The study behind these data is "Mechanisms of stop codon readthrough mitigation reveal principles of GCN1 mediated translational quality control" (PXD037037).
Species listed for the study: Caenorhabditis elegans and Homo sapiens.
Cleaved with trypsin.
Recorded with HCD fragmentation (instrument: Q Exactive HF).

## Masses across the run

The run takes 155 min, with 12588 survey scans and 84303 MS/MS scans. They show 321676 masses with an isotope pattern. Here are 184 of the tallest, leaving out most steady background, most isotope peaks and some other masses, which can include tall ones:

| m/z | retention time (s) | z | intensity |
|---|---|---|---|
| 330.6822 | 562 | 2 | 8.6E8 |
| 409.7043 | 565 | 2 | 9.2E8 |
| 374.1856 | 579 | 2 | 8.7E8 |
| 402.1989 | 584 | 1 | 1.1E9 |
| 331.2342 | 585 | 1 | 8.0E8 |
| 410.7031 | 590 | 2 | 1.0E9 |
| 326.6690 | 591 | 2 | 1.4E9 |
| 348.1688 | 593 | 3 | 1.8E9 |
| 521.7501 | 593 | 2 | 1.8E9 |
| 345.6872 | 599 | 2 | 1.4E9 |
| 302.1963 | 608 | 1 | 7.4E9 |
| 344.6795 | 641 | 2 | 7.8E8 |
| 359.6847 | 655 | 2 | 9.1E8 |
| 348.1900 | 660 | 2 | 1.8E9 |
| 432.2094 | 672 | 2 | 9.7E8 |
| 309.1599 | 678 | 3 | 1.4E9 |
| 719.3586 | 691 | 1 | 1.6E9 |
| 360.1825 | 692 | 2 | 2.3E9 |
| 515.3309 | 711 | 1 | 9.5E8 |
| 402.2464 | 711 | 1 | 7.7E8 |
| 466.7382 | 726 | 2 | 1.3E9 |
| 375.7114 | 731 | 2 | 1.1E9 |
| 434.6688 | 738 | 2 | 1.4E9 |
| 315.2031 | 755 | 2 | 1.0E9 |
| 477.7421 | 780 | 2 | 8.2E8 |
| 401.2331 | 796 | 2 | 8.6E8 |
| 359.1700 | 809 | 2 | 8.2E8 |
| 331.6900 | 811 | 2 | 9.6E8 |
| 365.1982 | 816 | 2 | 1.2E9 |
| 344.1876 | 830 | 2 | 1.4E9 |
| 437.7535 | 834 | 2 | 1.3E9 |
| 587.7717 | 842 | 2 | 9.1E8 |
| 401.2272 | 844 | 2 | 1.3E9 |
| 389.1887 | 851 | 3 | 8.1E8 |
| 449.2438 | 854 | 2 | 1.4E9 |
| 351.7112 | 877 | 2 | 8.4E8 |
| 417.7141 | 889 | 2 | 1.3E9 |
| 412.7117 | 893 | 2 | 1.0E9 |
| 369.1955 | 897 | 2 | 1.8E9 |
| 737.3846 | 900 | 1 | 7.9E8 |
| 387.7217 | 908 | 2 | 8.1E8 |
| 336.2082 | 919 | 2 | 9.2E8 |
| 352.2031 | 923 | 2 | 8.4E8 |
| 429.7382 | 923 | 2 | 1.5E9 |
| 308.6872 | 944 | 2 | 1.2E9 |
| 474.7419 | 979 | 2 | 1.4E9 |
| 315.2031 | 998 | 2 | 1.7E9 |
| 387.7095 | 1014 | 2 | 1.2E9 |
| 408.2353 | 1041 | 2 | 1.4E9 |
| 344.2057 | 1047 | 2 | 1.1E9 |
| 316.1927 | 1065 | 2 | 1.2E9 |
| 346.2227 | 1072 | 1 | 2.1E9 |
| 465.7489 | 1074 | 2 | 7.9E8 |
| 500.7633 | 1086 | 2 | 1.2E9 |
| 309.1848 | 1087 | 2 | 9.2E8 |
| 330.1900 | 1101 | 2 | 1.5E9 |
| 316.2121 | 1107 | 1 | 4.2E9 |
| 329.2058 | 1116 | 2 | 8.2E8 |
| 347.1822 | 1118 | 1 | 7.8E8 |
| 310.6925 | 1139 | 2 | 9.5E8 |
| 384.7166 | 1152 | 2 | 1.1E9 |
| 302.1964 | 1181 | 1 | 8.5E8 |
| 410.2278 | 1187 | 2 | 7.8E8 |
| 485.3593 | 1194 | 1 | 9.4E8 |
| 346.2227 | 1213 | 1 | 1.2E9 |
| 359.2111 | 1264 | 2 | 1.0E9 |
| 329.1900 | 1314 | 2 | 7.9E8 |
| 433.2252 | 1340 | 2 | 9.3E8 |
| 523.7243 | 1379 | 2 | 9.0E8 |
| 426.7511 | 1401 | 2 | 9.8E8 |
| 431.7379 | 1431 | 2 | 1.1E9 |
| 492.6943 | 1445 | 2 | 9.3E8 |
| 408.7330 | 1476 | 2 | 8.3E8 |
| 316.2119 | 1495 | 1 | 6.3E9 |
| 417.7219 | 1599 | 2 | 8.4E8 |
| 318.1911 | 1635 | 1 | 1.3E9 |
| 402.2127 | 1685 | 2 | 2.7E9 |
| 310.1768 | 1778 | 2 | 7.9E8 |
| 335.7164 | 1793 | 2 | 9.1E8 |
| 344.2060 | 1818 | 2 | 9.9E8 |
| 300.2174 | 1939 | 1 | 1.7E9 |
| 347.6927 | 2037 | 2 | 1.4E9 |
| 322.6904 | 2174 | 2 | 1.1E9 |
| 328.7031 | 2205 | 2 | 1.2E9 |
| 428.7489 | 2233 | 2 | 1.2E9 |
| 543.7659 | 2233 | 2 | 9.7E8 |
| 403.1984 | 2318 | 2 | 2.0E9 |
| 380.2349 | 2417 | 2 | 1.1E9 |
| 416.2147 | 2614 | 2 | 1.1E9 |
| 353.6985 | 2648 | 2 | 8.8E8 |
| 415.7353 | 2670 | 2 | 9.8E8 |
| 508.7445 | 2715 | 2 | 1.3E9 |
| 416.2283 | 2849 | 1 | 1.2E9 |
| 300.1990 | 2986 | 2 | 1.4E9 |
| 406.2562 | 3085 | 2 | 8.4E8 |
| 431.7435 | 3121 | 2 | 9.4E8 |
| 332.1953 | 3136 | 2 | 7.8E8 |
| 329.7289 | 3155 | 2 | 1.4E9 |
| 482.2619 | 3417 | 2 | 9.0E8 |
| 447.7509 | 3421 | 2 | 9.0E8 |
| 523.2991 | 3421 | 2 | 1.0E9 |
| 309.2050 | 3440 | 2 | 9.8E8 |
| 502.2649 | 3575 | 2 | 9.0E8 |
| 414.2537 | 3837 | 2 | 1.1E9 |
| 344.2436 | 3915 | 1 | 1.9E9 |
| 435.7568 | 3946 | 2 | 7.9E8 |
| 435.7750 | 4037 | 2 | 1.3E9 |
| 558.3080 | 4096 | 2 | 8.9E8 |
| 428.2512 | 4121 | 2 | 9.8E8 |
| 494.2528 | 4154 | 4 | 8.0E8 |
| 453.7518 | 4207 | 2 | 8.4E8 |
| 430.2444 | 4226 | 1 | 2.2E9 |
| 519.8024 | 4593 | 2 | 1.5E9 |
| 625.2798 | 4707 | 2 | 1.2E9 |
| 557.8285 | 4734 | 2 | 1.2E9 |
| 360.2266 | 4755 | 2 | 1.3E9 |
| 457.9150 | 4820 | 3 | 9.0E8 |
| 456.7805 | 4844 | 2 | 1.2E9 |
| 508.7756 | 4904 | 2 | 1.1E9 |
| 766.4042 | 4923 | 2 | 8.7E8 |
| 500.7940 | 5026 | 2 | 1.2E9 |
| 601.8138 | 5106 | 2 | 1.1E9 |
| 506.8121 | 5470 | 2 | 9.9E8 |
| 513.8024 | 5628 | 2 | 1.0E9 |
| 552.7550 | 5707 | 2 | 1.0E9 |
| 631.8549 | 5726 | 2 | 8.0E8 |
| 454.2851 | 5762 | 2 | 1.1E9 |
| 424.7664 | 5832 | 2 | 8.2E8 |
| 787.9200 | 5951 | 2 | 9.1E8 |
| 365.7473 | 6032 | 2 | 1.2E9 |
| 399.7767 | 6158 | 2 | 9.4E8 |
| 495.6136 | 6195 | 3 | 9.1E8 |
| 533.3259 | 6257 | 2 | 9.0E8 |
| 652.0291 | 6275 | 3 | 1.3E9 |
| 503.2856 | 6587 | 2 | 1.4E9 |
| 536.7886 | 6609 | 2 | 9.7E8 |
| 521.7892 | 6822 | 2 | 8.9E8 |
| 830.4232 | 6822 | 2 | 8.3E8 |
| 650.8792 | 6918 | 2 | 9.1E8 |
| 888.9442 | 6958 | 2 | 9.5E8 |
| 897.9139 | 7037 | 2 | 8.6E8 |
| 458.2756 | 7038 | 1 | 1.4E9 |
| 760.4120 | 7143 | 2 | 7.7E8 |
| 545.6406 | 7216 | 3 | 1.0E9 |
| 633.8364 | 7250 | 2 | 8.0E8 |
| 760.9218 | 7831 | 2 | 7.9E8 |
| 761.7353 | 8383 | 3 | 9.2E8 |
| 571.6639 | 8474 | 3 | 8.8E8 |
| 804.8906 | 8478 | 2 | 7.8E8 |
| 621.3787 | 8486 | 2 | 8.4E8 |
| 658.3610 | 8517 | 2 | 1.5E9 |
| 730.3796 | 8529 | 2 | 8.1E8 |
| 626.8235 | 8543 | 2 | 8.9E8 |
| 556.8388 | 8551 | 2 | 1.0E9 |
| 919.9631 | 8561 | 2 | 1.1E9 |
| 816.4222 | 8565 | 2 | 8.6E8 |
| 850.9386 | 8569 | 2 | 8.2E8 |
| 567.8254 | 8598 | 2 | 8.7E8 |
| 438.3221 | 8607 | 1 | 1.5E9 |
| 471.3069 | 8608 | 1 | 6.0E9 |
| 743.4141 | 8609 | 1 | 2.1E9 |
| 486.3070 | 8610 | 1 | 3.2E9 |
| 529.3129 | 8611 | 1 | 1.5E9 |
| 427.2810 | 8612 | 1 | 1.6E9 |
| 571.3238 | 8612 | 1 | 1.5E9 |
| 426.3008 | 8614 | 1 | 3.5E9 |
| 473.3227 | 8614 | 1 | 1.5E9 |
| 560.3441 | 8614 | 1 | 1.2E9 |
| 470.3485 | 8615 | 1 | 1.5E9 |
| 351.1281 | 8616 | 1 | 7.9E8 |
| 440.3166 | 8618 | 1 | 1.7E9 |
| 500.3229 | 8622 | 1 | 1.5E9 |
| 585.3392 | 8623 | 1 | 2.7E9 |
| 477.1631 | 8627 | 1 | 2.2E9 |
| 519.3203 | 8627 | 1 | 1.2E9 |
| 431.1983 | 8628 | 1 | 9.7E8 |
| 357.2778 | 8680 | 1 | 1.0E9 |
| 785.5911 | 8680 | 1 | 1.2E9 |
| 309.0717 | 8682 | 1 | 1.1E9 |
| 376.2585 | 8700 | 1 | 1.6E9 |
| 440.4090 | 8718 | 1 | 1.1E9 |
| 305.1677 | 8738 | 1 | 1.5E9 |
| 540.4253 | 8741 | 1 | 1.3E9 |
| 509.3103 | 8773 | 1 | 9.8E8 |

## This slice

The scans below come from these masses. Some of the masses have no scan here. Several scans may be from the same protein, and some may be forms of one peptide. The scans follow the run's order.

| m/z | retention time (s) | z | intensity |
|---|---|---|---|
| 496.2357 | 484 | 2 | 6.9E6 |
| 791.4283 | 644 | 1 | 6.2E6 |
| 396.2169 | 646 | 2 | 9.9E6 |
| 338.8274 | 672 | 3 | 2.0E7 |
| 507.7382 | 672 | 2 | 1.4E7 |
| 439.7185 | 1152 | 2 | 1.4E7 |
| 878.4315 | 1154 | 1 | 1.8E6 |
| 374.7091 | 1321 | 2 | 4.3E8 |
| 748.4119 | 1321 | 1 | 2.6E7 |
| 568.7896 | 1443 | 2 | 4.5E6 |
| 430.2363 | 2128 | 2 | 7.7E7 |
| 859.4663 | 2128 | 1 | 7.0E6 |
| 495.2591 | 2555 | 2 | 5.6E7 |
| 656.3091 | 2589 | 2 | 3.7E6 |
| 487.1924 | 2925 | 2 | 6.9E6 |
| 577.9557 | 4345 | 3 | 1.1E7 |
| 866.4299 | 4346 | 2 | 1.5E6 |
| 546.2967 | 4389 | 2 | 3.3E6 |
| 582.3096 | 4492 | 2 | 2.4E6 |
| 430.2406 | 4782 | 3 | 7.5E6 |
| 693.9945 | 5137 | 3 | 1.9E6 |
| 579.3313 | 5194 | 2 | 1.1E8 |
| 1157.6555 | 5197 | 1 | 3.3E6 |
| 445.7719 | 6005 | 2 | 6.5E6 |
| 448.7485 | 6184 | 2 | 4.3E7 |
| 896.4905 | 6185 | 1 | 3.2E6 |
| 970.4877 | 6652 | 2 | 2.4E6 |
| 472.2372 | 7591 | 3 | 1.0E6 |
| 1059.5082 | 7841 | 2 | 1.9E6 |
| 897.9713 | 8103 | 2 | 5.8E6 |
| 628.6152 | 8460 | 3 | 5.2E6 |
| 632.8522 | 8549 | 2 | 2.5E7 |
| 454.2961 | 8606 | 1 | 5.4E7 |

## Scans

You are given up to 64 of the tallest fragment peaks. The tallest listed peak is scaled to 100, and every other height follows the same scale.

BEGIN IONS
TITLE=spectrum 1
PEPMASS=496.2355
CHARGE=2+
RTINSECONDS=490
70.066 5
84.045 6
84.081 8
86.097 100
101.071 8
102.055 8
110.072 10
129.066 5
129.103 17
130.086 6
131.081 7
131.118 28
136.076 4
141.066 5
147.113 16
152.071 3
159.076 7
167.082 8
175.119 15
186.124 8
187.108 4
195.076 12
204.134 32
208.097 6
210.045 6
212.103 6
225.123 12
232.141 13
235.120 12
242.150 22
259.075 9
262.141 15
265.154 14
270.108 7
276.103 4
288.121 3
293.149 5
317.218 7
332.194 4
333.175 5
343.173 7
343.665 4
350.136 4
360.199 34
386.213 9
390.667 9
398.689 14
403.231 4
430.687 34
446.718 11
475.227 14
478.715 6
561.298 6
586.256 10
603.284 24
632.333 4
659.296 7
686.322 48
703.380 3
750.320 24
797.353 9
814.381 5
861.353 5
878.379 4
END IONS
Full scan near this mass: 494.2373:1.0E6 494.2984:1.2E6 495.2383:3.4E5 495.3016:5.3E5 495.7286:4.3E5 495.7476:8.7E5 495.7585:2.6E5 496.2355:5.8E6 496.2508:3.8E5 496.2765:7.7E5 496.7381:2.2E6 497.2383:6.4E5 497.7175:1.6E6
Fragment matches: 175.12 (y1+), 232.14 (y2+), 360.20 (y3+), 475.23 (y4+), 603.28 (y5+), 750.32 (y6+), 878.38 (y7+), 242.15 (b2+), 343.17 (y3-NH3+), 586.26 (y5-NH3+), 686.32 (y6-CH4SO+), 814.38 (y7-CH4SO+), 861.35 (y7-NH3+), 430.69 (y7-H2O++), 225.12 (b2-NH3+), 276.10 (int QM[+15.9949]), 84.05 (immonium Q-NH3), 86.10 (immonium L/I), 101.07 (immonium Q)
Best candidate: IQM[+15.9949]QDQGR [confident]

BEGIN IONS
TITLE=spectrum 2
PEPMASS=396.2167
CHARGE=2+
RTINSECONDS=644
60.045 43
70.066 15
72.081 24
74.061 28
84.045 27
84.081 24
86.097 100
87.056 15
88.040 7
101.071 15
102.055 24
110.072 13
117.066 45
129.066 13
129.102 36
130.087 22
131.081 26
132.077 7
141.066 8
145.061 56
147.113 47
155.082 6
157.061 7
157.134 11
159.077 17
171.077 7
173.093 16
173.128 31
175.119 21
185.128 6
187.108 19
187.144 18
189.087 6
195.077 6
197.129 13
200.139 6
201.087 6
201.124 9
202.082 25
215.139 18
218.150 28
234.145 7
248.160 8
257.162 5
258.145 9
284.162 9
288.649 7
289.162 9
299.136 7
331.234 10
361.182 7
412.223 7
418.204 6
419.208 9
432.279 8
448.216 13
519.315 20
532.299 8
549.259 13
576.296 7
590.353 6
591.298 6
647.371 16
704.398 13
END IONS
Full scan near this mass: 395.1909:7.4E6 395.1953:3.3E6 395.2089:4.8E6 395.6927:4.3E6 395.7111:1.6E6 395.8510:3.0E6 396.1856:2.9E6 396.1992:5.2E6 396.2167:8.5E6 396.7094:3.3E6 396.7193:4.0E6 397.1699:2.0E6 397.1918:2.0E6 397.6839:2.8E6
Fragment matches: 147.11 (y1+), 218.15 (y2+), 331.23 (y3+), 432.28 (y4+), 519.32 (y5+), 590.35 (y6+), 647.37 (y7+), 704.40 (y8+), 145.06 (b2+), 202.08 (b3+), 129.10 (y1-H2O+), 130.09 (y1-NH3+), 200.14 (y2-H2O+), 201.12 (y2-NH3+), 60.05 (a1+), 117.07 (a2+), 101.07 (int GA-CO), 129.07 (int GA), 131.08 (int AS-CO), 141.07 (int AS-H2O), 157.13 (int LA-CO), 159.08 (int AS), 171.08 (int ST-H2O), 185.13 (int LA), 187.14 (int TL-CO), 189.09 (int ST), 197.13 (int TL-H2O), 215.14 (int TL), 74.06 (immonium T), 84.08 (immonium K-NH3), 86.10 (immonium L/I)
Best candidate: SGGASTLAK [confident]

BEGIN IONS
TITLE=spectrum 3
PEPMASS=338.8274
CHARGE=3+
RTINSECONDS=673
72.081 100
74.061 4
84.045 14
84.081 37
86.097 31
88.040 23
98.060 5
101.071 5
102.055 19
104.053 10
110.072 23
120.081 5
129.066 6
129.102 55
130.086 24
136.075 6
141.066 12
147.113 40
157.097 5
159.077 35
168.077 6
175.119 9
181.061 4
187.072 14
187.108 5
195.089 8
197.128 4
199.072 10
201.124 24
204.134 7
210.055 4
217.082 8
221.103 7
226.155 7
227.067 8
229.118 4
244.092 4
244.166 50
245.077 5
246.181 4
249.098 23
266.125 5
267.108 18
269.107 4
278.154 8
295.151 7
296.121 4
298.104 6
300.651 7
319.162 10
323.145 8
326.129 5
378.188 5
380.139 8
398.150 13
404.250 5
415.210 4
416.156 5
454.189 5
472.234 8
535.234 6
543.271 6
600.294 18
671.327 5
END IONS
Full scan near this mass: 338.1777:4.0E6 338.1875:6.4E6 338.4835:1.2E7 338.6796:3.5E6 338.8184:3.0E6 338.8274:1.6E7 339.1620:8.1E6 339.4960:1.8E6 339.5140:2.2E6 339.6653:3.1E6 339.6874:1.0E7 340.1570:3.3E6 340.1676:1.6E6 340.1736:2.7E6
Fragment matches: 147.11 (y1+), 74.06 (y1++), 278.15 (y2+), 415.21 (y3+), 472.23 (y4+), 543.27 (y5+), 600.29 (y6+), 300.65 (y6++), 671.33 (y7+), 229.12 (b2+), 129.10 (y1-H2O+), 130.09 (y1-NH3+), 454.19 (b5-H2O+), 201.12 (a2+), 244.09 (int DAG), 266.13 (int AGH), 323.15 (int GAGH), 326.13 (int GHM), 72.08 (immonium V), 84.05 (immonium E-H2O), 84.08 (immonium K-NH3), 88.04 (immonium D), 102.06 (immonium E), 104.05 (immonium M), 110.07 (immonium H)
Best candidate: VEDAGAGHMK [confident]

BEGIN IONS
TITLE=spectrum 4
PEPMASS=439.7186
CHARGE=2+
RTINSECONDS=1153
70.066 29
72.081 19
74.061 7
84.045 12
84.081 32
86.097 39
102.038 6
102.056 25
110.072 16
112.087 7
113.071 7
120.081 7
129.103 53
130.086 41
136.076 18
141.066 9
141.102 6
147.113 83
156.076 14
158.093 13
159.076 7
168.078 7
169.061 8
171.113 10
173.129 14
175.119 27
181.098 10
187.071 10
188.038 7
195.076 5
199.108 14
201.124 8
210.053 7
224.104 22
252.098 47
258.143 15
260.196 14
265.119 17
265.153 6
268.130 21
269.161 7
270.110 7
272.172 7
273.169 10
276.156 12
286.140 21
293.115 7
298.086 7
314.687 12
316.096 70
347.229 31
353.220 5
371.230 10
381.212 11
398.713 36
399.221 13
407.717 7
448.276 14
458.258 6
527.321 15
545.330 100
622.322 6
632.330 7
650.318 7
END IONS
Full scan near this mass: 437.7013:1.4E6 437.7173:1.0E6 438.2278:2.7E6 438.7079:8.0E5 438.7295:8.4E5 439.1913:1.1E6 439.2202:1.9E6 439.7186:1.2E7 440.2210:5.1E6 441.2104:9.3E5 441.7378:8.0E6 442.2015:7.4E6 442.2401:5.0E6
Fragment matches: 147.11 (y1+), 260.20 (y2+), 347.23 (y3+), 448.28 (y4+), 545.33 (y5+), 273.17 (y5++), 187.07 (b2+), 129.10 (y1-H2O+), 130.09 (y1-NH3+), 527.32 (y5-H2O+), 169.06 (b2-H2O+), 270.11 (b3-CH4SO+), 316.10 (b3-H2O+), 102.06 (a1+), 159.08 (a2+), 407.72 (prec-CH4SO++), 171.11 (int PT-CO), 173.13 (int SL-CO), 181.10 (int PT-H2O), 199.11 (int PT), 201.12 (int SL), 268.13 (int PTS-H2O), 286.14 (int PTS), 399.22 (int PTSL), 70.07 (immonium P), 74.06 (immonium T), 84.05 (immonium E-H2O), 84.08 (immonium K-NH3), 86.10 (immonium L/I)
Best candidate: EGM[+15.9949]PTSLK [confident]

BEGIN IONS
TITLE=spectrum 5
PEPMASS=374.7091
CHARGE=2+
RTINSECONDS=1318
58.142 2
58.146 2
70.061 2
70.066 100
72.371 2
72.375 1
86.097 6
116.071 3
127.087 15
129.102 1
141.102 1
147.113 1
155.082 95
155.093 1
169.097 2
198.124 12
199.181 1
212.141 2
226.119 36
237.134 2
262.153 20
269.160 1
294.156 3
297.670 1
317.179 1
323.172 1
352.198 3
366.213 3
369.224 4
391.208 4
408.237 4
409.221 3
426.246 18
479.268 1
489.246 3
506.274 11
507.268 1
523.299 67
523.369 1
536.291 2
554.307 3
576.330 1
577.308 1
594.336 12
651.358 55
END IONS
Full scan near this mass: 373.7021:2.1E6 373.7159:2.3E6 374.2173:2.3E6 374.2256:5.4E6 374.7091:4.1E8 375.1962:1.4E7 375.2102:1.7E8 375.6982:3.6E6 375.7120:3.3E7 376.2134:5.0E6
Fragment matches: 116.07 (y1+), 369.22 (y3+), 426.25 (y4+), 523.30 (y5+), 262.15 (y5++), 594.34 (y6+), 297.67 (y6++), 651.36 (y7+), 155.08 (b2+), 226.12 (b3+), 323.17 (b4+), 317.18 (b7++), 352.20 (y3-NH3+), 408.24 (y4-H2O+), 409.22 (y4-NH3+), 506.27 (y5-NH3+), 577.31 (y6-NH3+), 127.09 (a2+), 198.12 (a3+), 141.10 (int AP-CO), 169.10 (int AP), 70.07 (immonium P)
Best candidate: PGAPGPRP [confident]

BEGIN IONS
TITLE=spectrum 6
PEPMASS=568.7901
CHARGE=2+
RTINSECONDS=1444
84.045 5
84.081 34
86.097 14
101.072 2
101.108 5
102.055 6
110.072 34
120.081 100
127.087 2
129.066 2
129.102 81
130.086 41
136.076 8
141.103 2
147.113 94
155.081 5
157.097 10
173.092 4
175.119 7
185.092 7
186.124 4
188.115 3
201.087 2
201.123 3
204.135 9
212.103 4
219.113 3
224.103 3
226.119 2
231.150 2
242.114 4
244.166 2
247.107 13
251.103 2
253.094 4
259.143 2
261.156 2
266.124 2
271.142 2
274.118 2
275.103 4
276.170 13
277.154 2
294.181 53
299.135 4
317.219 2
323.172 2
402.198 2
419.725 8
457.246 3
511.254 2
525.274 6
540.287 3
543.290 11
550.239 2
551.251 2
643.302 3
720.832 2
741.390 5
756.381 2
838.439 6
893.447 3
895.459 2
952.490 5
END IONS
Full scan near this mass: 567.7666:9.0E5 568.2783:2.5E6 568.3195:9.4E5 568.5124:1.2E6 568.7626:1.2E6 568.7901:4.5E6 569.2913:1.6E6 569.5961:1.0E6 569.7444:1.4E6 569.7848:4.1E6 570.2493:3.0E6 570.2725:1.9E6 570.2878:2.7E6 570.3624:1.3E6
Fragment matches: 147.11 (y1+), 261.16 (y2+), 543.29 (y6+), 741.39 (y8+), 838.44 (y9+), 419.73 (y9++), 895.46 (y10+), 952.49 (y11+), 525.27 (y12++), 185.09 (b2+), 242.11 (b3+), 299.14 (b4+), 129.10 (y1-H2O+), 130.09 (y1-NH3+), 224.10 (b3-H2O+), 157.10 (a2+), 271.14 (a4+), 212.10 (int PGG), 84.08 (immonium K-NH3), 101.11 (immonium K)
Best candidate: SPGGPPTPGGANK [confident]

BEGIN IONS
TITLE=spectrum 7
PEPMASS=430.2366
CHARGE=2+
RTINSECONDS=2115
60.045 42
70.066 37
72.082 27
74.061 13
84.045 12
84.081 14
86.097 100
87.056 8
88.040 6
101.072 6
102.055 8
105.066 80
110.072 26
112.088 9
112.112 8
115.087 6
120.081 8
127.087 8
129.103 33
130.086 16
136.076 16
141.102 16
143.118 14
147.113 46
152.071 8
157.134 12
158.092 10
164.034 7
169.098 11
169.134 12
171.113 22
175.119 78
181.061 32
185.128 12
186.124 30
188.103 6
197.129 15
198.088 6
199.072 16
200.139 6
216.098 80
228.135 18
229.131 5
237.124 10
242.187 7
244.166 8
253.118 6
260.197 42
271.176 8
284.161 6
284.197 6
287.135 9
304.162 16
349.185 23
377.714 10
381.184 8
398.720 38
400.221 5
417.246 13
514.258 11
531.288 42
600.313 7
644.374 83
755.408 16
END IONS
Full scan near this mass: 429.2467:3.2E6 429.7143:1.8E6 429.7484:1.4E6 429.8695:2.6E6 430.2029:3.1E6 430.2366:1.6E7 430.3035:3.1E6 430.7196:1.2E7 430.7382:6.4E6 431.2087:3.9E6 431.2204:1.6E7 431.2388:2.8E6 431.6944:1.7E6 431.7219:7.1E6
Fragment matches: 175.12 (y1+), 304.16 (y2+), 417.25 (y3+), 531.29 (y4+), 644.37 (y5+), 216.10 (b2+), 158.09 (y1-NH3+), 287.14 (y2-NH3+), 400.22 (y3-NH3+), 514.26 (y4-NH3+), 755.41 (y6-NH3+), 377.71 (y6-H2O++), 198.09 (b2-H2O+), 199.07 (b2-NH3+), 60.05 (a1+), 188.10 (a2+), 200.14 (int LN-CO), 228.14 (int LN), 84.05 (immonium E-H2O), 86.10 (immonium L/I), 87.06 (immonium N), 101.07 (immonium Q), 102.06 (immonium E), 112.09 (immonium R-NH3)
Best candidate: SQLNIER [confident]

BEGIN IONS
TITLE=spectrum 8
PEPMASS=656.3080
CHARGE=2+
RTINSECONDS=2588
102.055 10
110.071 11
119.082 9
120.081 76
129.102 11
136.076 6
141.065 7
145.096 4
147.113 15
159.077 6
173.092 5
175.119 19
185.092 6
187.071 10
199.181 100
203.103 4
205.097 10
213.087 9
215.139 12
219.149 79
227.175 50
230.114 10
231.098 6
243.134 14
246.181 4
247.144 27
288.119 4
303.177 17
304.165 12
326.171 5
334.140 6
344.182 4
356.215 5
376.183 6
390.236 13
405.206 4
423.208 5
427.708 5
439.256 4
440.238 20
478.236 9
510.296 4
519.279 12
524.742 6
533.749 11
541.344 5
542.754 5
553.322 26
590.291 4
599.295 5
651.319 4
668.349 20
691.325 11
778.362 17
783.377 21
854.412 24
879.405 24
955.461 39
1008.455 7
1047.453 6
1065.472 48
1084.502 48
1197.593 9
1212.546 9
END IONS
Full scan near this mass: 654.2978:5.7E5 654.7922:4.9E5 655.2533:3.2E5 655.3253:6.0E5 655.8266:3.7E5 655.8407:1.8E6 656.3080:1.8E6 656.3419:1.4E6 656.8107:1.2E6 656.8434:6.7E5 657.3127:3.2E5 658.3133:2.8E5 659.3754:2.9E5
Fragment matches: 147.11 (y1+), 246.18 (y2+), 390.24 (y4+), 519.28 (y5+), 691.33 (y7+), 778.36 (y8+), 879.41 (y9+), 1008.46 (y10+), 1065.47 (y11+), 1212.55 (y12+), 247.14 (b2+), 304.17 (b3+), 129.10 (y1-H2O+), 1047.45 (y11-H2O+), 219.15 (a2+), 288.12 (int GET), 334.14 (int FGE), 102.06 (immonium E), 120.08 (immonium F)
Best candidate: VFGETSGDEGSVK [confident]
Probably mixed in: ILETADDIHQR, charge 2, m/z 655.84; its peaks: 175.12 (y1+), 227.18 (b2+), 303.18 (y2+), 356.22 (b3+), 440.24 (y3+), 553.32 (y4+), 668.35 (y5+), 783.38 (y6+), 854.41 (y7+), 955.46 (y8+), 1084.50 (y9+), 1197.59 (y10+)

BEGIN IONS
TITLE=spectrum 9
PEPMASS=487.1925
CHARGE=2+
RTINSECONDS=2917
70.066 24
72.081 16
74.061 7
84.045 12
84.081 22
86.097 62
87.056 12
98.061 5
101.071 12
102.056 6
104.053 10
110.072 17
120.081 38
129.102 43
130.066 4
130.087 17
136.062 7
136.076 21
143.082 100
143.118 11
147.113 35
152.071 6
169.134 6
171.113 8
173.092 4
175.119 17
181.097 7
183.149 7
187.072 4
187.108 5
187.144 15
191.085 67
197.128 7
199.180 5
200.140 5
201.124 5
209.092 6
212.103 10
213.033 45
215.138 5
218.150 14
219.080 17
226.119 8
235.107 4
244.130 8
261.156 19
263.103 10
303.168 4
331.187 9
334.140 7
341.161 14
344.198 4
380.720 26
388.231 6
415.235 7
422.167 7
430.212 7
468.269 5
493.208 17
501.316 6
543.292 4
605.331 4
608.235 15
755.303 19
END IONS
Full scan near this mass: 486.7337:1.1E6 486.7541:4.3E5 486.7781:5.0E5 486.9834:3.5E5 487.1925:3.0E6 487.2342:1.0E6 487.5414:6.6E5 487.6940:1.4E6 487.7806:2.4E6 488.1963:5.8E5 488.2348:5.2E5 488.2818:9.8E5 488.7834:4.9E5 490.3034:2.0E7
Fragment matches: 147.11 (y1+), 422.17 (y3+), 493.21 (y4+), 608.24 (y5+), 755.30 (y6+), 219.08 (b2+), 129.10 (y1-H2O+), 130.09 (y1-NH3+), 244.13 (y2-H2O+), 191.09 (a2+), 334.14 (int FDA), 84.08 (immonium K-NH3), 104.05 (immonium M), 120.08 (immonium F)
Best candidate: SMFDAC[+57.0215]N[+0.9840]K [probable]

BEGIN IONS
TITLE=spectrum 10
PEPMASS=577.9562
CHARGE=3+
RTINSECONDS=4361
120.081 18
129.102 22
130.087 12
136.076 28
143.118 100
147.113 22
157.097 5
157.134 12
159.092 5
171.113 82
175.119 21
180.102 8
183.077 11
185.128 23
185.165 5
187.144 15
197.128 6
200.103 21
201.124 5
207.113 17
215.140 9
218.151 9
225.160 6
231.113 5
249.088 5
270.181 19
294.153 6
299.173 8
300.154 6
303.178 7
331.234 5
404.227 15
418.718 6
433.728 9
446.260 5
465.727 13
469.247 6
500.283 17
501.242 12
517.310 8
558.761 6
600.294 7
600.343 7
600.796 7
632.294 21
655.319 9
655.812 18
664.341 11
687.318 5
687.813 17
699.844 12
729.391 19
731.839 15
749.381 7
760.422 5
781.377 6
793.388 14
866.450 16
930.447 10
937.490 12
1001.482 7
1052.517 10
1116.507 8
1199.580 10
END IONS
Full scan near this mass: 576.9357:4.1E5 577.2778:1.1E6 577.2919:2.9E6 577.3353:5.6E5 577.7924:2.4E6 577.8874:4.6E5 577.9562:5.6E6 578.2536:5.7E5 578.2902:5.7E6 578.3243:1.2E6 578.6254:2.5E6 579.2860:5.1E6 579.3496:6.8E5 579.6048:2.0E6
Fragment matches: 175.12 (y1+), 303.18 (y2+), 404.23 (y3+), 517.31 (y4+), 664.34 (y5+), 793.39 (y6+), 930.45 (y7+), 465.73 (y7++), 1001.48 (y8+), 501.24 (y8++), 1116.51 (y9+), 558.76 (y9++), 632.29 (y10++), 731.84 (y12++), 781.38 (y13++), 171.11 (b2+), 270.18 (b3+), 500.28 (y4-NH3+), 600.34 (y5-CH4SO+), 729.39 (y6-CH4SO+), 866.45 (y7-CH4SO+), 433.73 (y7-CH4SO++), 937.49 (y8-CH4SO+), 469.25 (y8-CH4SO++), 1052.52 (y9-CH4SO+), 1199.58 (y10-CH4SO+), 600.29 (y10-CH4SO++), 687.32 (y11-H2O++), 687.81 (y11-NH3++), 699.84 (y12-CH4SO++), 749.38 (y13-CH4SO++), 655.81 (b12-H2O++), 143.12 (a2+), 187.14 (int IT-CO), 197.13 (int IT-H2O), 200.10 (int AQ), 215.14 (int IT), 299.17 (int VAQ), 120.08 (immonium F), 600.80 (y10-CH4SO++ 13C)
Best candidate: AVVAQFDAHEM[+15.9949]ITQR [confident]

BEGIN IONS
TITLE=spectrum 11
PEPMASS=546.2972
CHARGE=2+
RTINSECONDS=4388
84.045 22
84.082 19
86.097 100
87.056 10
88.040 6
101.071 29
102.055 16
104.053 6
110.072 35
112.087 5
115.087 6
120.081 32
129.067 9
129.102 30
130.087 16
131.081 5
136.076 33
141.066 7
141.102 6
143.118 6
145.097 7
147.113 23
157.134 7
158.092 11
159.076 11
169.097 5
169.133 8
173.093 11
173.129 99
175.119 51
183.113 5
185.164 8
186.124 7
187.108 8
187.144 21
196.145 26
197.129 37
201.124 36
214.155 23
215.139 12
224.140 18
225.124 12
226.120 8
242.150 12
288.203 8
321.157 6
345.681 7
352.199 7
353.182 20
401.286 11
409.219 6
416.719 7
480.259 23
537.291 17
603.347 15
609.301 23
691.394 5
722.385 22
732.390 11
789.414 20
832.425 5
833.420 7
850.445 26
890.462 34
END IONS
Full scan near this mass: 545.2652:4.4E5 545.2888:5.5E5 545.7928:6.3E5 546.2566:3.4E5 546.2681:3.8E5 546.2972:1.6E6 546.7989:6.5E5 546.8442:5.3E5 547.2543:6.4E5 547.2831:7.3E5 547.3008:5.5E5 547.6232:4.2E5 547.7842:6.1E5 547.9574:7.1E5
Fragment matches: 175.12 (y1+), 409.22 (y3+), 480.26 (y4+), 609.30 (y5+), 722.39 (y6+), 850.45 (y7+), 242.15 (b2+), 158.09 (y1-NH3+), 321.16 (y2-NH3+), 832.43 (y7-H2O+), 833.42 (y7-NH3+), 416.72 (y7-H2O++), 224.14 (b2-H2O+), 225.12 (b2-NH3+), 352.20 (b3-H2O+), 353.18 (b3-NH3+), 101.07 (a1+), 214.16 (a2+), 537.29 (prec-H2O++), 84.05 (immonium E-H2O), 86.10 (immonium L/I), 102.06 (immonium E), 112.09 (immonium R-NH3), 136.08 (immonium Y)
Best candidate: QLQLEAAYR [confident]

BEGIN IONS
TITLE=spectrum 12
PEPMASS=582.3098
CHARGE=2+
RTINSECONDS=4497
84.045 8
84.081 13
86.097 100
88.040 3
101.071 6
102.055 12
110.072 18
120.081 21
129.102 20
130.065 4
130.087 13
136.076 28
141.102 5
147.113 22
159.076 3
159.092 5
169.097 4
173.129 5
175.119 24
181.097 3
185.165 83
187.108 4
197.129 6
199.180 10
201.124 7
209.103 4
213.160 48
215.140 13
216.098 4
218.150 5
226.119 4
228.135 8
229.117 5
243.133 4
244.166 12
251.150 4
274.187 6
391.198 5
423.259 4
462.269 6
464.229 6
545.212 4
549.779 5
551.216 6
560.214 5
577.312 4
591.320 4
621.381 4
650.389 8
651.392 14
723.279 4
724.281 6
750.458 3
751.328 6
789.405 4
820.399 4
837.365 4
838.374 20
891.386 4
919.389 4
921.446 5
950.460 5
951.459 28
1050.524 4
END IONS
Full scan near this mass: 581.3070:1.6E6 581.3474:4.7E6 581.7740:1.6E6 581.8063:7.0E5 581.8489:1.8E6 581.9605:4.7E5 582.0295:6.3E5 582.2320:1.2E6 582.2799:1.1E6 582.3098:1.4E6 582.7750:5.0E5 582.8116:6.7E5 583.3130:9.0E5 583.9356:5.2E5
Fragment matches: 175.12 (y1+), 462.27 (y4+), 838.37 (y7+), 951.46 (y8+), 1050.52 (y9+), 213.16 (b2+), 185.17 (a2+), 173.13 (int LS-CO), 201.12 (int LS), 84.05 (immonium E-H2O), 86.10 (immonium L/I), 102.06 (immonium E)
Best candidate: IVLSC[+57.0215]ESLSR [confident]

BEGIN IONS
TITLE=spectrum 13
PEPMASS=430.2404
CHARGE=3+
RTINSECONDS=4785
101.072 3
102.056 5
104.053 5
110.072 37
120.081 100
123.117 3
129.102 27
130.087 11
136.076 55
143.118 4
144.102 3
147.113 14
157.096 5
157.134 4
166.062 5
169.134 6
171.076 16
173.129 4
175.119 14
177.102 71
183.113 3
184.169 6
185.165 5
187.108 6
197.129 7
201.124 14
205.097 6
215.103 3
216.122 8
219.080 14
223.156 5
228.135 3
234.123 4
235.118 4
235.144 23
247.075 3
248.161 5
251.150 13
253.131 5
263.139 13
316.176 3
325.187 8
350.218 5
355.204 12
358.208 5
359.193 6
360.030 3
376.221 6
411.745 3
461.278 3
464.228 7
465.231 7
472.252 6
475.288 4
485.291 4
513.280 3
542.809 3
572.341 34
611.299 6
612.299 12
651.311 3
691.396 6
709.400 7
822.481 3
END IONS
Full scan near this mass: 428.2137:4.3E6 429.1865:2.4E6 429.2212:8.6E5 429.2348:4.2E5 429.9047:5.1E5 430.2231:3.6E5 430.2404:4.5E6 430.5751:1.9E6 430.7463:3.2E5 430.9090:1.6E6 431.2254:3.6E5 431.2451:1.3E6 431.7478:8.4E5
Fragment matches: 147.11 (y1+), 248.16 (y2+), 376.22 (y3+), 475.29 (y4+), 572.34 (y5+), 709.40 (y6+), 355.20 (y6++), 822.48 (y7+), 411.75 (y7++), 461.28 (y8++), 542.81 (y9++), 205.10 (b2+), 359.19 (b6++), 129.10 (y1-H2O+), 130.09 (y1-NH3+), 358.21 (y3-H2O+), 691.40 (y6-H2O+), 177.10 (a2+), 169.13 (int PV-CO), 197.13 (int PV), 223.16 (int LH-CO), 228.14 (int VQ), 235.12 (int HP), 235.14 (int YV-CO), 251.15 (int LH), 263.14 (int YV), 325.19 (int PVQ), 350.22 (int VLH), 513.28 (int YVLH), 101.07 (immonium Q), 110.07 (immonium H), 120.08 (immonium F), 136.08 (immonium Y)
Best candidate: GFYVLHPVQTK [confident]

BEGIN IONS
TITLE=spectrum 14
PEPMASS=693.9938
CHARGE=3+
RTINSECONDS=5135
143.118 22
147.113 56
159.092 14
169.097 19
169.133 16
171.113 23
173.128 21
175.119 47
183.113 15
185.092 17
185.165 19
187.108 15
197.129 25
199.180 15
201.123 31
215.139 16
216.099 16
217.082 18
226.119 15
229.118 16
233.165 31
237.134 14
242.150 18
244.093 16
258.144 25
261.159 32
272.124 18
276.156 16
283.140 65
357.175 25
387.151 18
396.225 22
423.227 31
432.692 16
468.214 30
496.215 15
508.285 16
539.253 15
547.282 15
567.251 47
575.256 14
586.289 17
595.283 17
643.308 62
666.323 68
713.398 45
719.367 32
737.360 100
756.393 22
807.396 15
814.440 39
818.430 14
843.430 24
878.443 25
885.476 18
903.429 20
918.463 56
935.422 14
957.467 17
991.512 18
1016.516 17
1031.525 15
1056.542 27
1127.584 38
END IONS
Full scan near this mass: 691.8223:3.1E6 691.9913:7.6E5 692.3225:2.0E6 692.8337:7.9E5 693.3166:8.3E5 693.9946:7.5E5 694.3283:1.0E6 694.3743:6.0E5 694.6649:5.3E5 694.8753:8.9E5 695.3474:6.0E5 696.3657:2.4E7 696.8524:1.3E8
Fragment matches: 147.11 (y1+), 276.16 (y2+), 423.23 (y3+), 586.29 (y4+), 643.31 (y5+), 756.39 (y6+), 843.43 (y7+), 258.14 (y2-H2O+), 283.14 (b4-H2O+)
Best candidate: GAATGHAVAPSSDN[+0.9840]SIGYFEK [likely]; else GAATGHAVAPSSDNSIGYFEK via the M+1 peak [unlikely]
The 1 Da shift has two readings: isotope or deamidation.

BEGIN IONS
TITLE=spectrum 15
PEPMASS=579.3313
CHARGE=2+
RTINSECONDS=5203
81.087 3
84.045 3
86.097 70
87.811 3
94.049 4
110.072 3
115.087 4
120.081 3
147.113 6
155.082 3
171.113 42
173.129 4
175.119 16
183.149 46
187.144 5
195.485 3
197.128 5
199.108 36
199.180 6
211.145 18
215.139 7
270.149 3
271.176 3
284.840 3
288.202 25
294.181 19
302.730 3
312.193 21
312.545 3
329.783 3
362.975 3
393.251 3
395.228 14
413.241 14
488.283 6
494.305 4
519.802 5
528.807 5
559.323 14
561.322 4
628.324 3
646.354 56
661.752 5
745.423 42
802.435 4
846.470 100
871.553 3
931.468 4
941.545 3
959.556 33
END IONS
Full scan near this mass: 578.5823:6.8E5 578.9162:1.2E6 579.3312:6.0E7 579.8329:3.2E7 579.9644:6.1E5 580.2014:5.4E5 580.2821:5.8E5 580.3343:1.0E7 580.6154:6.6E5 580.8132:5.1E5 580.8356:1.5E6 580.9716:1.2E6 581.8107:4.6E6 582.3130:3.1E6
Fragment matches: 175.12 (y1+), 288.20 (y2+), 488.28 (y4+), 559.32 (y5+), 646.35 (y6+), 745.42 (y7+), 846.47 (y8+), 959.56 (y9+), 528.81 (y10++), 199.11 (b2+), 312.19 (b3+), 413.24 (b4+), 271.18 (y2-NH3+), 941.55 (y9-H2O+), 519.80 (y10-H2O++), 294.18 (b3-H2O+), 395.23 (b4-H2O+), 171.11 (a2+), 183.15 (int PI-CO), 187.14 (int IT-CO), 197.13 (int IT-H2O), 211.15 (int PI), 215.14 (int IT), 84.05 (immonium E-H2O), 86.10 (immonium L/I)
Best candidate: TPITVSAAELR [confident]

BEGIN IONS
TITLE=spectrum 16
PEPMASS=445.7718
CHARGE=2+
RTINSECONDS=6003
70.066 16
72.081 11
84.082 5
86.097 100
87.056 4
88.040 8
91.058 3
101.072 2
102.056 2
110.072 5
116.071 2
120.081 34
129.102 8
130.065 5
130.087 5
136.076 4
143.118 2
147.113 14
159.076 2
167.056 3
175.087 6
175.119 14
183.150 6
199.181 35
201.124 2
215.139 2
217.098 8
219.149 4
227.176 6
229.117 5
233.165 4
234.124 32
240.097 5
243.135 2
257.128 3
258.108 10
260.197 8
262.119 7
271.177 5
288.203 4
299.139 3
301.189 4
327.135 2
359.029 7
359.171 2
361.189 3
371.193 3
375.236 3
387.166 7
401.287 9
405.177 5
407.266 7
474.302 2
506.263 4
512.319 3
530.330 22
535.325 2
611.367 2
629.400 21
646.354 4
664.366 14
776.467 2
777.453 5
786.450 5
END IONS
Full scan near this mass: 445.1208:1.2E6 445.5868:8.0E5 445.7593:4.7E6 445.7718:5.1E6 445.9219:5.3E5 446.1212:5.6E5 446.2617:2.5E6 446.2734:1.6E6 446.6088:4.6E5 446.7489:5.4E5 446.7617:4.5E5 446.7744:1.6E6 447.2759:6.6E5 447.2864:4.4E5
Fragment matches: 147.11 (y1+), 260.20 (y2+), 407.27 (y3+), 535.33 (y4+), 664.37 (y5+), 777.45 (y6+), 227.18 (b2+), 129.10 (y1-H2O+), 130.09 (y1-NH3+), 646.35 (y5-H2O+), 199.18 (a2+), 215.14 (int IE-CO), 240.10 (int EQ-H2O), 243.14 (int IE), 258.11 (int EQ), 371.19 (int IEQ), 387.17 (int EQF-H2O), 405.18 (int EQF), 84.08 (immonium K-NH3), 86.10 (immonium L/I), 101.07 (immonium Q), 102.06 (immonium E), 120.08 (immonium F)
Best candidate: LIEQFLK [probable]

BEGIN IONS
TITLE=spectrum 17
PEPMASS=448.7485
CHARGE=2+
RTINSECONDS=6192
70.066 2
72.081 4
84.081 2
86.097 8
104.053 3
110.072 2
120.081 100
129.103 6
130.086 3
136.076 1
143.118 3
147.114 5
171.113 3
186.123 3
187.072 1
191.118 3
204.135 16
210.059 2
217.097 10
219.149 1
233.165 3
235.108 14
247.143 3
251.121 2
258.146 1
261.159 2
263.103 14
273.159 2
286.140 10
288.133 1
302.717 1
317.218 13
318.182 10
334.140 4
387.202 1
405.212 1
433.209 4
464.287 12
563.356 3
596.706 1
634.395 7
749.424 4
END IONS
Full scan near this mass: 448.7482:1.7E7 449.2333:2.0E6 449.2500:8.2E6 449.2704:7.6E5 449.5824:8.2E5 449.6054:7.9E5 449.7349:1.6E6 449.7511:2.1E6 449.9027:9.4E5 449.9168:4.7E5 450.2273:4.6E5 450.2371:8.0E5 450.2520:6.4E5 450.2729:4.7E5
Fragment matches: 147.11 (y1+), 204.14 (y2+), 317.22 (y3+), 464.29 (y4+), 563.36 (y5+), 634.40 (y6+), 749.42 (y7+), 263.10 (b2+), 334.14 (b3+), 433.21 (b4+), 129.10 (y1-H2O+), 130.09 (y1-NH3+), 186.12 (y2-H2O+), 235.11 (a2+), 405.21 (a4+), 143.12 (int AV-CO), 171.11 (int AV), 187.07 (int DA), 219.15 (int VF-CO), 233.17 (int FL-CO), 247.14 (int VF), 261.16 (int FL), 286.14 (int DAV), 318.18 (int AVF), 72.08 (immonium V), 84.08 (immonium K-NH3), 86.10 (immonium L/I), 120.08 (immonium F)
Best candidate: FDAVFLGK [confident]

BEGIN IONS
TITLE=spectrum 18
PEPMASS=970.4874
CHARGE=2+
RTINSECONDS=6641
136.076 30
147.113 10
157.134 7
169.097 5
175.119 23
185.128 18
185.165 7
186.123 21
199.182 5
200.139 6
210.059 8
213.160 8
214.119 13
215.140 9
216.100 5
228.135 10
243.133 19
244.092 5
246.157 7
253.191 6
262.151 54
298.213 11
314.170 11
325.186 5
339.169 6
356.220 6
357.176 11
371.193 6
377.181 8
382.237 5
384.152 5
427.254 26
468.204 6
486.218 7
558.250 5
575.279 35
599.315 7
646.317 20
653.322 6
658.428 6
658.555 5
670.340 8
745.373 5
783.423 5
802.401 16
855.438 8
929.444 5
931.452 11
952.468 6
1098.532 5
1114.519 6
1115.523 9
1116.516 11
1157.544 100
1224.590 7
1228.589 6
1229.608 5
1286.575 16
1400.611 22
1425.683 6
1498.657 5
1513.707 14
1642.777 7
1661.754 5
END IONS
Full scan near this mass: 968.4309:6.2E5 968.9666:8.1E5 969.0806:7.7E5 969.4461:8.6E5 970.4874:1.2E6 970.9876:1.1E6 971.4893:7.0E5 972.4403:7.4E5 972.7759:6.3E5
Fragment matches: 175.12 (y1+), 262.15 (y2+), 377.18 (y3+), 575.28 (y5+), 646.32 (y6+), 745.37 (y7+), 802.40 (y8+), 931.45 (y9+), 1157.54 (y11+), 1286.58 (y12+), 1400.61 (y13+), 1513.71 (y14+), 1642.78 (y15+), 185.13 (b2+), 298.21 (b3+), 427.25 (b4+), 783.42 (b7+), 558.25 (y5-NH3+), 157.13 (a2+), 169.10 (int AP), 200.14 (int LN-CO), 215.14 (int IE-CO), 216.10 (int NE-CO), 228.14 (int LN), 243.13 (int IE), 244.09 (int NE), 314.17 (int AIE), 325.19 (int GVAP), 339.17 (int ELN-H2O), 356.22 (int IEL), 357.18 (int ELN), 486.22 (int ELNE)
Best candidate: LAIELNEPEEGVAPTDSR [confident]

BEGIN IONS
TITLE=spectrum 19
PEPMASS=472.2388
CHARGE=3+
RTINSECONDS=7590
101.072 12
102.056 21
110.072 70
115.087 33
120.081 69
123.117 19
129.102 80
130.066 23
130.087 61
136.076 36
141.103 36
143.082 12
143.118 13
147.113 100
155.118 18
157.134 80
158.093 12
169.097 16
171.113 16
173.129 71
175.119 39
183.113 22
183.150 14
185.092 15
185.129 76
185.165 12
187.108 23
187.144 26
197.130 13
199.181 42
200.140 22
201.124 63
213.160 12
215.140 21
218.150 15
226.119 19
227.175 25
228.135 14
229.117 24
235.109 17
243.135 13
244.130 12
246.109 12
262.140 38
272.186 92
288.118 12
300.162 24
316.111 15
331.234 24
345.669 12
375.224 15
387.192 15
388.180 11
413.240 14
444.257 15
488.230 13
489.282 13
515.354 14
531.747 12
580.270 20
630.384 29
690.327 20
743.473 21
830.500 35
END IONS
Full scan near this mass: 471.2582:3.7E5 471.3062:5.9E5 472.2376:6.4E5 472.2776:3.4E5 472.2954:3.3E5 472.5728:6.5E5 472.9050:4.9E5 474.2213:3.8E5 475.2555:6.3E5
Fragment matches: no ion series assigned
Best candidate: none found

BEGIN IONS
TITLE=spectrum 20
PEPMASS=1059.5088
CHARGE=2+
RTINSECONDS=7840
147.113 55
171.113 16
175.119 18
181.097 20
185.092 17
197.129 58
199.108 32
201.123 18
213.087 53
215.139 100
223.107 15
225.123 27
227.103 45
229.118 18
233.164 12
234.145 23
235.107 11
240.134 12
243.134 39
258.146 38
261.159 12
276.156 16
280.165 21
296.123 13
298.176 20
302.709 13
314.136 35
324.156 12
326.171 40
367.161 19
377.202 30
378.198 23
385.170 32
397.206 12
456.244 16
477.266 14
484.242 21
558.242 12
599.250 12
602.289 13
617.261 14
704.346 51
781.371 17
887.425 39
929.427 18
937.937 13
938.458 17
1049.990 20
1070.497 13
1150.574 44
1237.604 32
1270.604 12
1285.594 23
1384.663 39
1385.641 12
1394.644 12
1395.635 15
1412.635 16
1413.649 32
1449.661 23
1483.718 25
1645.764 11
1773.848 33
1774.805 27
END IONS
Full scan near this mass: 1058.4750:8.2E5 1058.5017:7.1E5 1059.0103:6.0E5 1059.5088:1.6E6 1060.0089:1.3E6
Fragment matches: 147.11 (y1+), 234.15 (y2+), 378.20 (y4+), 477.27 (y5+), 1150.57 (y11+), 1237.60 (y12+), 1384.66 (y13+), 617.26 (b6-H2O+), 223.11 (a2+)
Best candidate: SYPESAVFSPDANYLVSGSK [probable]

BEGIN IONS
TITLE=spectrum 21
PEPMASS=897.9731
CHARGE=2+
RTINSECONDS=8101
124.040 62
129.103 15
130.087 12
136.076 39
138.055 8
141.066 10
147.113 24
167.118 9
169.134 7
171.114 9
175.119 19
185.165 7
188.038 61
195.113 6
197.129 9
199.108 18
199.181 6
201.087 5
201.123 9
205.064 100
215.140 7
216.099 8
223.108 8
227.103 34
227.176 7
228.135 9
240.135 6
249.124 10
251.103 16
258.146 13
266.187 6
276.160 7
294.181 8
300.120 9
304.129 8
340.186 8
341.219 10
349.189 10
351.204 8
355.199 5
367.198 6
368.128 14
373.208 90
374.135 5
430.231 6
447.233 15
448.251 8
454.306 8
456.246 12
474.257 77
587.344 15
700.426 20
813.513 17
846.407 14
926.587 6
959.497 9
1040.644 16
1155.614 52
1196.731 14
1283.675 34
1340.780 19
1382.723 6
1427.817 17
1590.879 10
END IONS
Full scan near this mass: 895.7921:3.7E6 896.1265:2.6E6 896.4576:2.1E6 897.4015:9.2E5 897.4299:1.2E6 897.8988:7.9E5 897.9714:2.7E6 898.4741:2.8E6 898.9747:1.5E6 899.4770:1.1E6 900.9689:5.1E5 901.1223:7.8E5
Fragment matches: 147.11 (y1+), 276.16 (y2+), 373.21 (y3+), 474.26 (y4+), 587.34 (y5+), 700.43 (y6+), 813.51 (y7+), 926.59 (y8+), 1040.64 (y9+), 1196.73 (y11+), 1340.78 (y13+), 1427.82 (y14+), 1590.88 (y15+), 205.06 (b2+), 368.13 (b3+), 129.10 (y1-H2O+), 130.09 (y1-NH3+), 258.15 (y2-H2O+), 355.20 (y3-H2O+), 456.25 (y4-H2O+), 141.07 (b2-CH4SO+), 304.13 (b3-CH4SO+), 171.11 (int TP-CO), 197.13 (int IT-H2O), 199.11 (int TP), 199.18 (int IL-CO), 215.14 (int IT), 223.11 (int YS-CO), 227.10 (int PE), 227.18 (int IL), 228.14 (int NI), 251.10 (int YS), 341.22 (int NIL), 454.31 (int NILL), 136.08 (immonium Y)
Best candidate: GM[+15.9949]YSGSGVNILLITPEK [confident]

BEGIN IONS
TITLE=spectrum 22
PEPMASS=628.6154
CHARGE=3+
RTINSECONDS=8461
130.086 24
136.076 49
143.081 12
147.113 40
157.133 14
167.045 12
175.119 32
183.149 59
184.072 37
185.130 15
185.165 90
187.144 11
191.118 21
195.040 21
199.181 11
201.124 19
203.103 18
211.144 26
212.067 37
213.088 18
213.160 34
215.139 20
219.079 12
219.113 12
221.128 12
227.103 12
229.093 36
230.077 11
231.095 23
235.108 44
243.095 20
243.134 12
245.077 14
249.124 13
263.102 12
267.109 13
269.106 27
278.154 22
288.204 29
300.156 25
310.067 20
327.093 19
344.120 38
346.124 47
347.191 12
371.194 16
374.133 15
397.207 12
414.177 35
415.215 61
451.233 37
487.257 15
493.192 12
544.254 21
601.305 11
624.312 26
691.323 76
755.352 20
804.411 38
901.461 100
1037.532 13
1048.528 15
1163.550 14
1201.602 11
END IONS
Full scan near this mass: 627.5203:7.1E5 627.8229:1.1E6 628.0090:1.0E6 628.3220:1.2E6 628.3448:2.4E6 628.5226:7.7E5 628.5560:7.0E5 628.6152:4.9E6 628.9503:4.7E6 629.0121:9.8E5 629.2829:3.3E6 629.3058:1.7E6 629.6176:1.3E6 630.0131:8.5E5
Fragment matches: 147.11 (y1+), 278.15 (y2+), 415.22 (y3+), 544.25 (y4+), 691.32 (y5+), 804.41 (y6+), 901.46 (y7+), 451.23 (y7++), 1048.53 (y8+), 1163.55 (y9+), 229.09 (b2+), 344.12 (b3+), 130.09 (y1-NH3+), 212.07 (b2-NH3+), 327.09 (b3-NH3+), 346.12 (int TED), 414.18 (int FEH), 487.26 (int PIFE), 493.19 (int DFTE), 624.31 (int PIFEH), 755.35 (int PIFEHM)
Best candidate: NNDFTEDFPIFEHMK [confident]

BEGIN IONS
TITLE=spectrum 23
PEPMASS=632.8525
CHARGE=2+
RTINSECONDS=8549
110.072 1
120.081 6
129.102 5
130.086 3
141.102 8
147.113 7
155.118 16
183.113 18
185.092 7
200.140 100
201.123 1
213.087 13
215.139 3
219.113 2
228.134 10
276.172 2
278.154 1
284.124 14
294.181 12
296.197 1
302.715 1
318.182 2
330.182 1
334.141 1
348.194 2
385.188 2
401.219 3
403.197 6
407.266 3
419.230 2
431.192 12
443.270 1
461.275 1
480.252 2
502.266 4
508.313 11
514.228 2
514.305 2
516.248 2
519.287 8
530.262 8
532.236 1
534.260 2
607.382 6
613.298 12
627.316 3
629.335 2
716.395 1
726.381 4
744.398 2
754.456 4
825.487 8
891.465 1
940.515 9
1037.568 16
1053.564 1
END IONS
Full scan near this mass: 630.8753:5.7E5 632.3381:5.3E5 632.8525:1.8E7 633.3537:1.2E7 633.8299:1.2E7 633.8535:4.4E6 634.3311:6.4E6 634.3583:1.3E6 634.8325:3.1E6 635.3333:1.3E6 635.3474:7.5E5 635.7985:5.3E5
Fragment matches: 147.11 (y1+), 294.18 (y2+), 407.27 (y3+), 508.31 (y4+), 607.38 (y5+), 754.46 (y6+), 825.49 (y7+), 940.52 (y8+), 1037.57 (y9+), 519.29 (y9++), 228.13 (b2+), 129.10 (y1-H2O+), 130.09 (y1-NH3+), 276.17 (y2-H2O+), 200.14 (a2+), 183.11 (int VT-H2O), 185.09 (int PD-CO), 201.12 (int VT), 213.09 (int PD), 215.14 (int TI), 219.11 (int AF), 284.12 (int PDA), 318.18 (int AFV), 330.18 (int FVT-H2O), 334.14 (int DAF), 348.19 (int FVT), 419.23 (int AFVT), 431.19 (int PDAF), 461.28 (int FVTI), 530.26 (int PDAFV), 120.08 (immonium F)
Best candidate: NIPDAFVTIFK [confident]

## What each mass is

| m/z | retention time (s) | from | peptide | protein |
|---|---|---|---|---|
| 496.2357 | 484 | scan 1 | IQM[+15.9949]QDQGR | slc-25a18.1 |
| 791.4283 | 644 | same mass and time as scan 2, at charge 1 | SGGASTLAK | slc-25a18.1 |
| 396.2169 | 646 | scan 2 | SGGASTLAK | slc-25a18.1 |
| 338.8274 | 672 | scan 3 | VEDAGAGHMK | etfb-1 |
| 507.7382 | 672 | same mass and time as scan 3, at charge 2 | VEDAGAGHMK | etfb-1 |
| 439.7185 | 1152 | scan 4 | EGM[+15.9949]PTSLK | asb-1 |
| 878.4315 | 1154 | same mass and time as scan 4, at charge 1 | EGM[+15.9949]PTSLK | asb-1 |
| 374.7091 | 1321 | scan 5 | PGAPGPRP | rps-26 |
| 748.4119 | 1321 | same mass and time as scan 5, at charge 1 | PGAPGPRP | rps-26 |
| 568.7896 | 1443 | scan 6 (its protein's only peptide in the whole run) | SPGGPPTPGGANK | Uncharacterized protein (Q8MXU0) (rests on one peptide) |
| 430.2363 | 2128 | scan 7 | SQLNIER | gpc-2 |
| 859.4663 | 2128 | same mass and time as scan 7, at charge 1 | SQLNIER | gpc-2 |
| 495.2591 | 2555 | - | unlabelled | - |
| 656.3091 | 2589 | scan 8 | VFGETSGDEGSVK | algn-13 |
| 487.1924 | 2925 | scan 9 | SMFDAC[+57.0215]N[+0.9840]K | asb-1 |
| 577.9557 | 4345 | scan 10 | AVVAQFDAHEM[+15.9949]ITQR | phb-1 |
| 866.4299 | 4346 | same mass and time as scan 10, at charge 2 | AVVAQFDAHEM[+15.9949]ITQR | phb-1 |
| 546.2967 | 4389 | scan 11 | QLQLEAAYR | asb-1 |
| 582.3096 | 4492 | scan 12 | IVLSC[+57.0215]ESLSR | rfc-3 |
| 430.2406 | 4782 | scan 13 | GFYVLHPVQTK | Secreted protein (O45855) |
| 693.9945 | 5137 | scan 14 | GAATGHAVAPSSDN[+0.9840]SIGYFEK (uncertain) | asb-1 |
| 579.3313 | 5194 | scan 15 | TPITVSAAELR | gpc-2 |
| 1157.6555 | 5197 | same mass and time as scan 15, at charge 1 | TPITVSAAELR | gpc-2 |
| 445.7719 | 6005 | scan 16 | LIEQFLK | smu-1 |
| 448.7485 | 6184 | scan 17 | FDAVFLGK | etfb-1 |
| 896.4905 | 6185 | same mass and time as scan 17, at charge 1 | FDAVFLGK | etfb-1 |
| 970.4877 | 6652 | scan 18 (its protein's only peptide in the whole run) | LAIELNEPEEGVAPTDSR | obr-1 (rests on one peptide) |
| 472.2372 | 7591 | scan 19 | unlabelled | - |
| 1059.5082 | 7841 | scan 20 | SYPESAVFSPDANYLVSGSK | smu-1 |
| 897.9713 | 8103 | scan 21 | GM[+15.9949]YSGSGVNILLITPEK | slc-25a18.1 |
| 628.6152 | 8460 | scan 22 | NNDFTEDFPIFEHMK | mrpl-9 |
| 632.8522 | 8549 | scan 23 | NIPDAFVTIFK | slc-25a18.1 |
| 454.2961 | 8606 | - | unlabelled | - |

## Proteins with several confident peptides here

- Scans 1, 2, 21 and 23: 4 peptides of Mitochondrial glutamate carrier 1 (slc-25a18.1, Q93540). These scans cover residues 63-71, 74-90, 140-147 and 257-267 of its 313 residues.
- Scans 3 and 17: 2 peptides of Electron transfer flavoprotein subunit beta (etfb-1, Q9TXI4). These scans cover residues 114-121 and 150-159 of its 255 residues.
- Scans 4, 9, 11 and 14: 4 peptides of ATP synthase F(0) complex subunit B1, mitochondrial (asb-1, Q20053). These scans cover residues 21-41, 60-67, 216-223 and 227-235 of its 301 residues.
- Scans 7 and 15: 2 peptides of G protein gamma domain-containing protein (gpc-2, G5ECT6). These scans cover residues 15-32 of its 62 residues.
- Scans 16 and 20: 2 peptides of Smu-1 suppressor of mec-8 and unc-52 protein (smu-1, G5EEG7). These scans cover residues 14-20 and 215-234 of its 510 residues.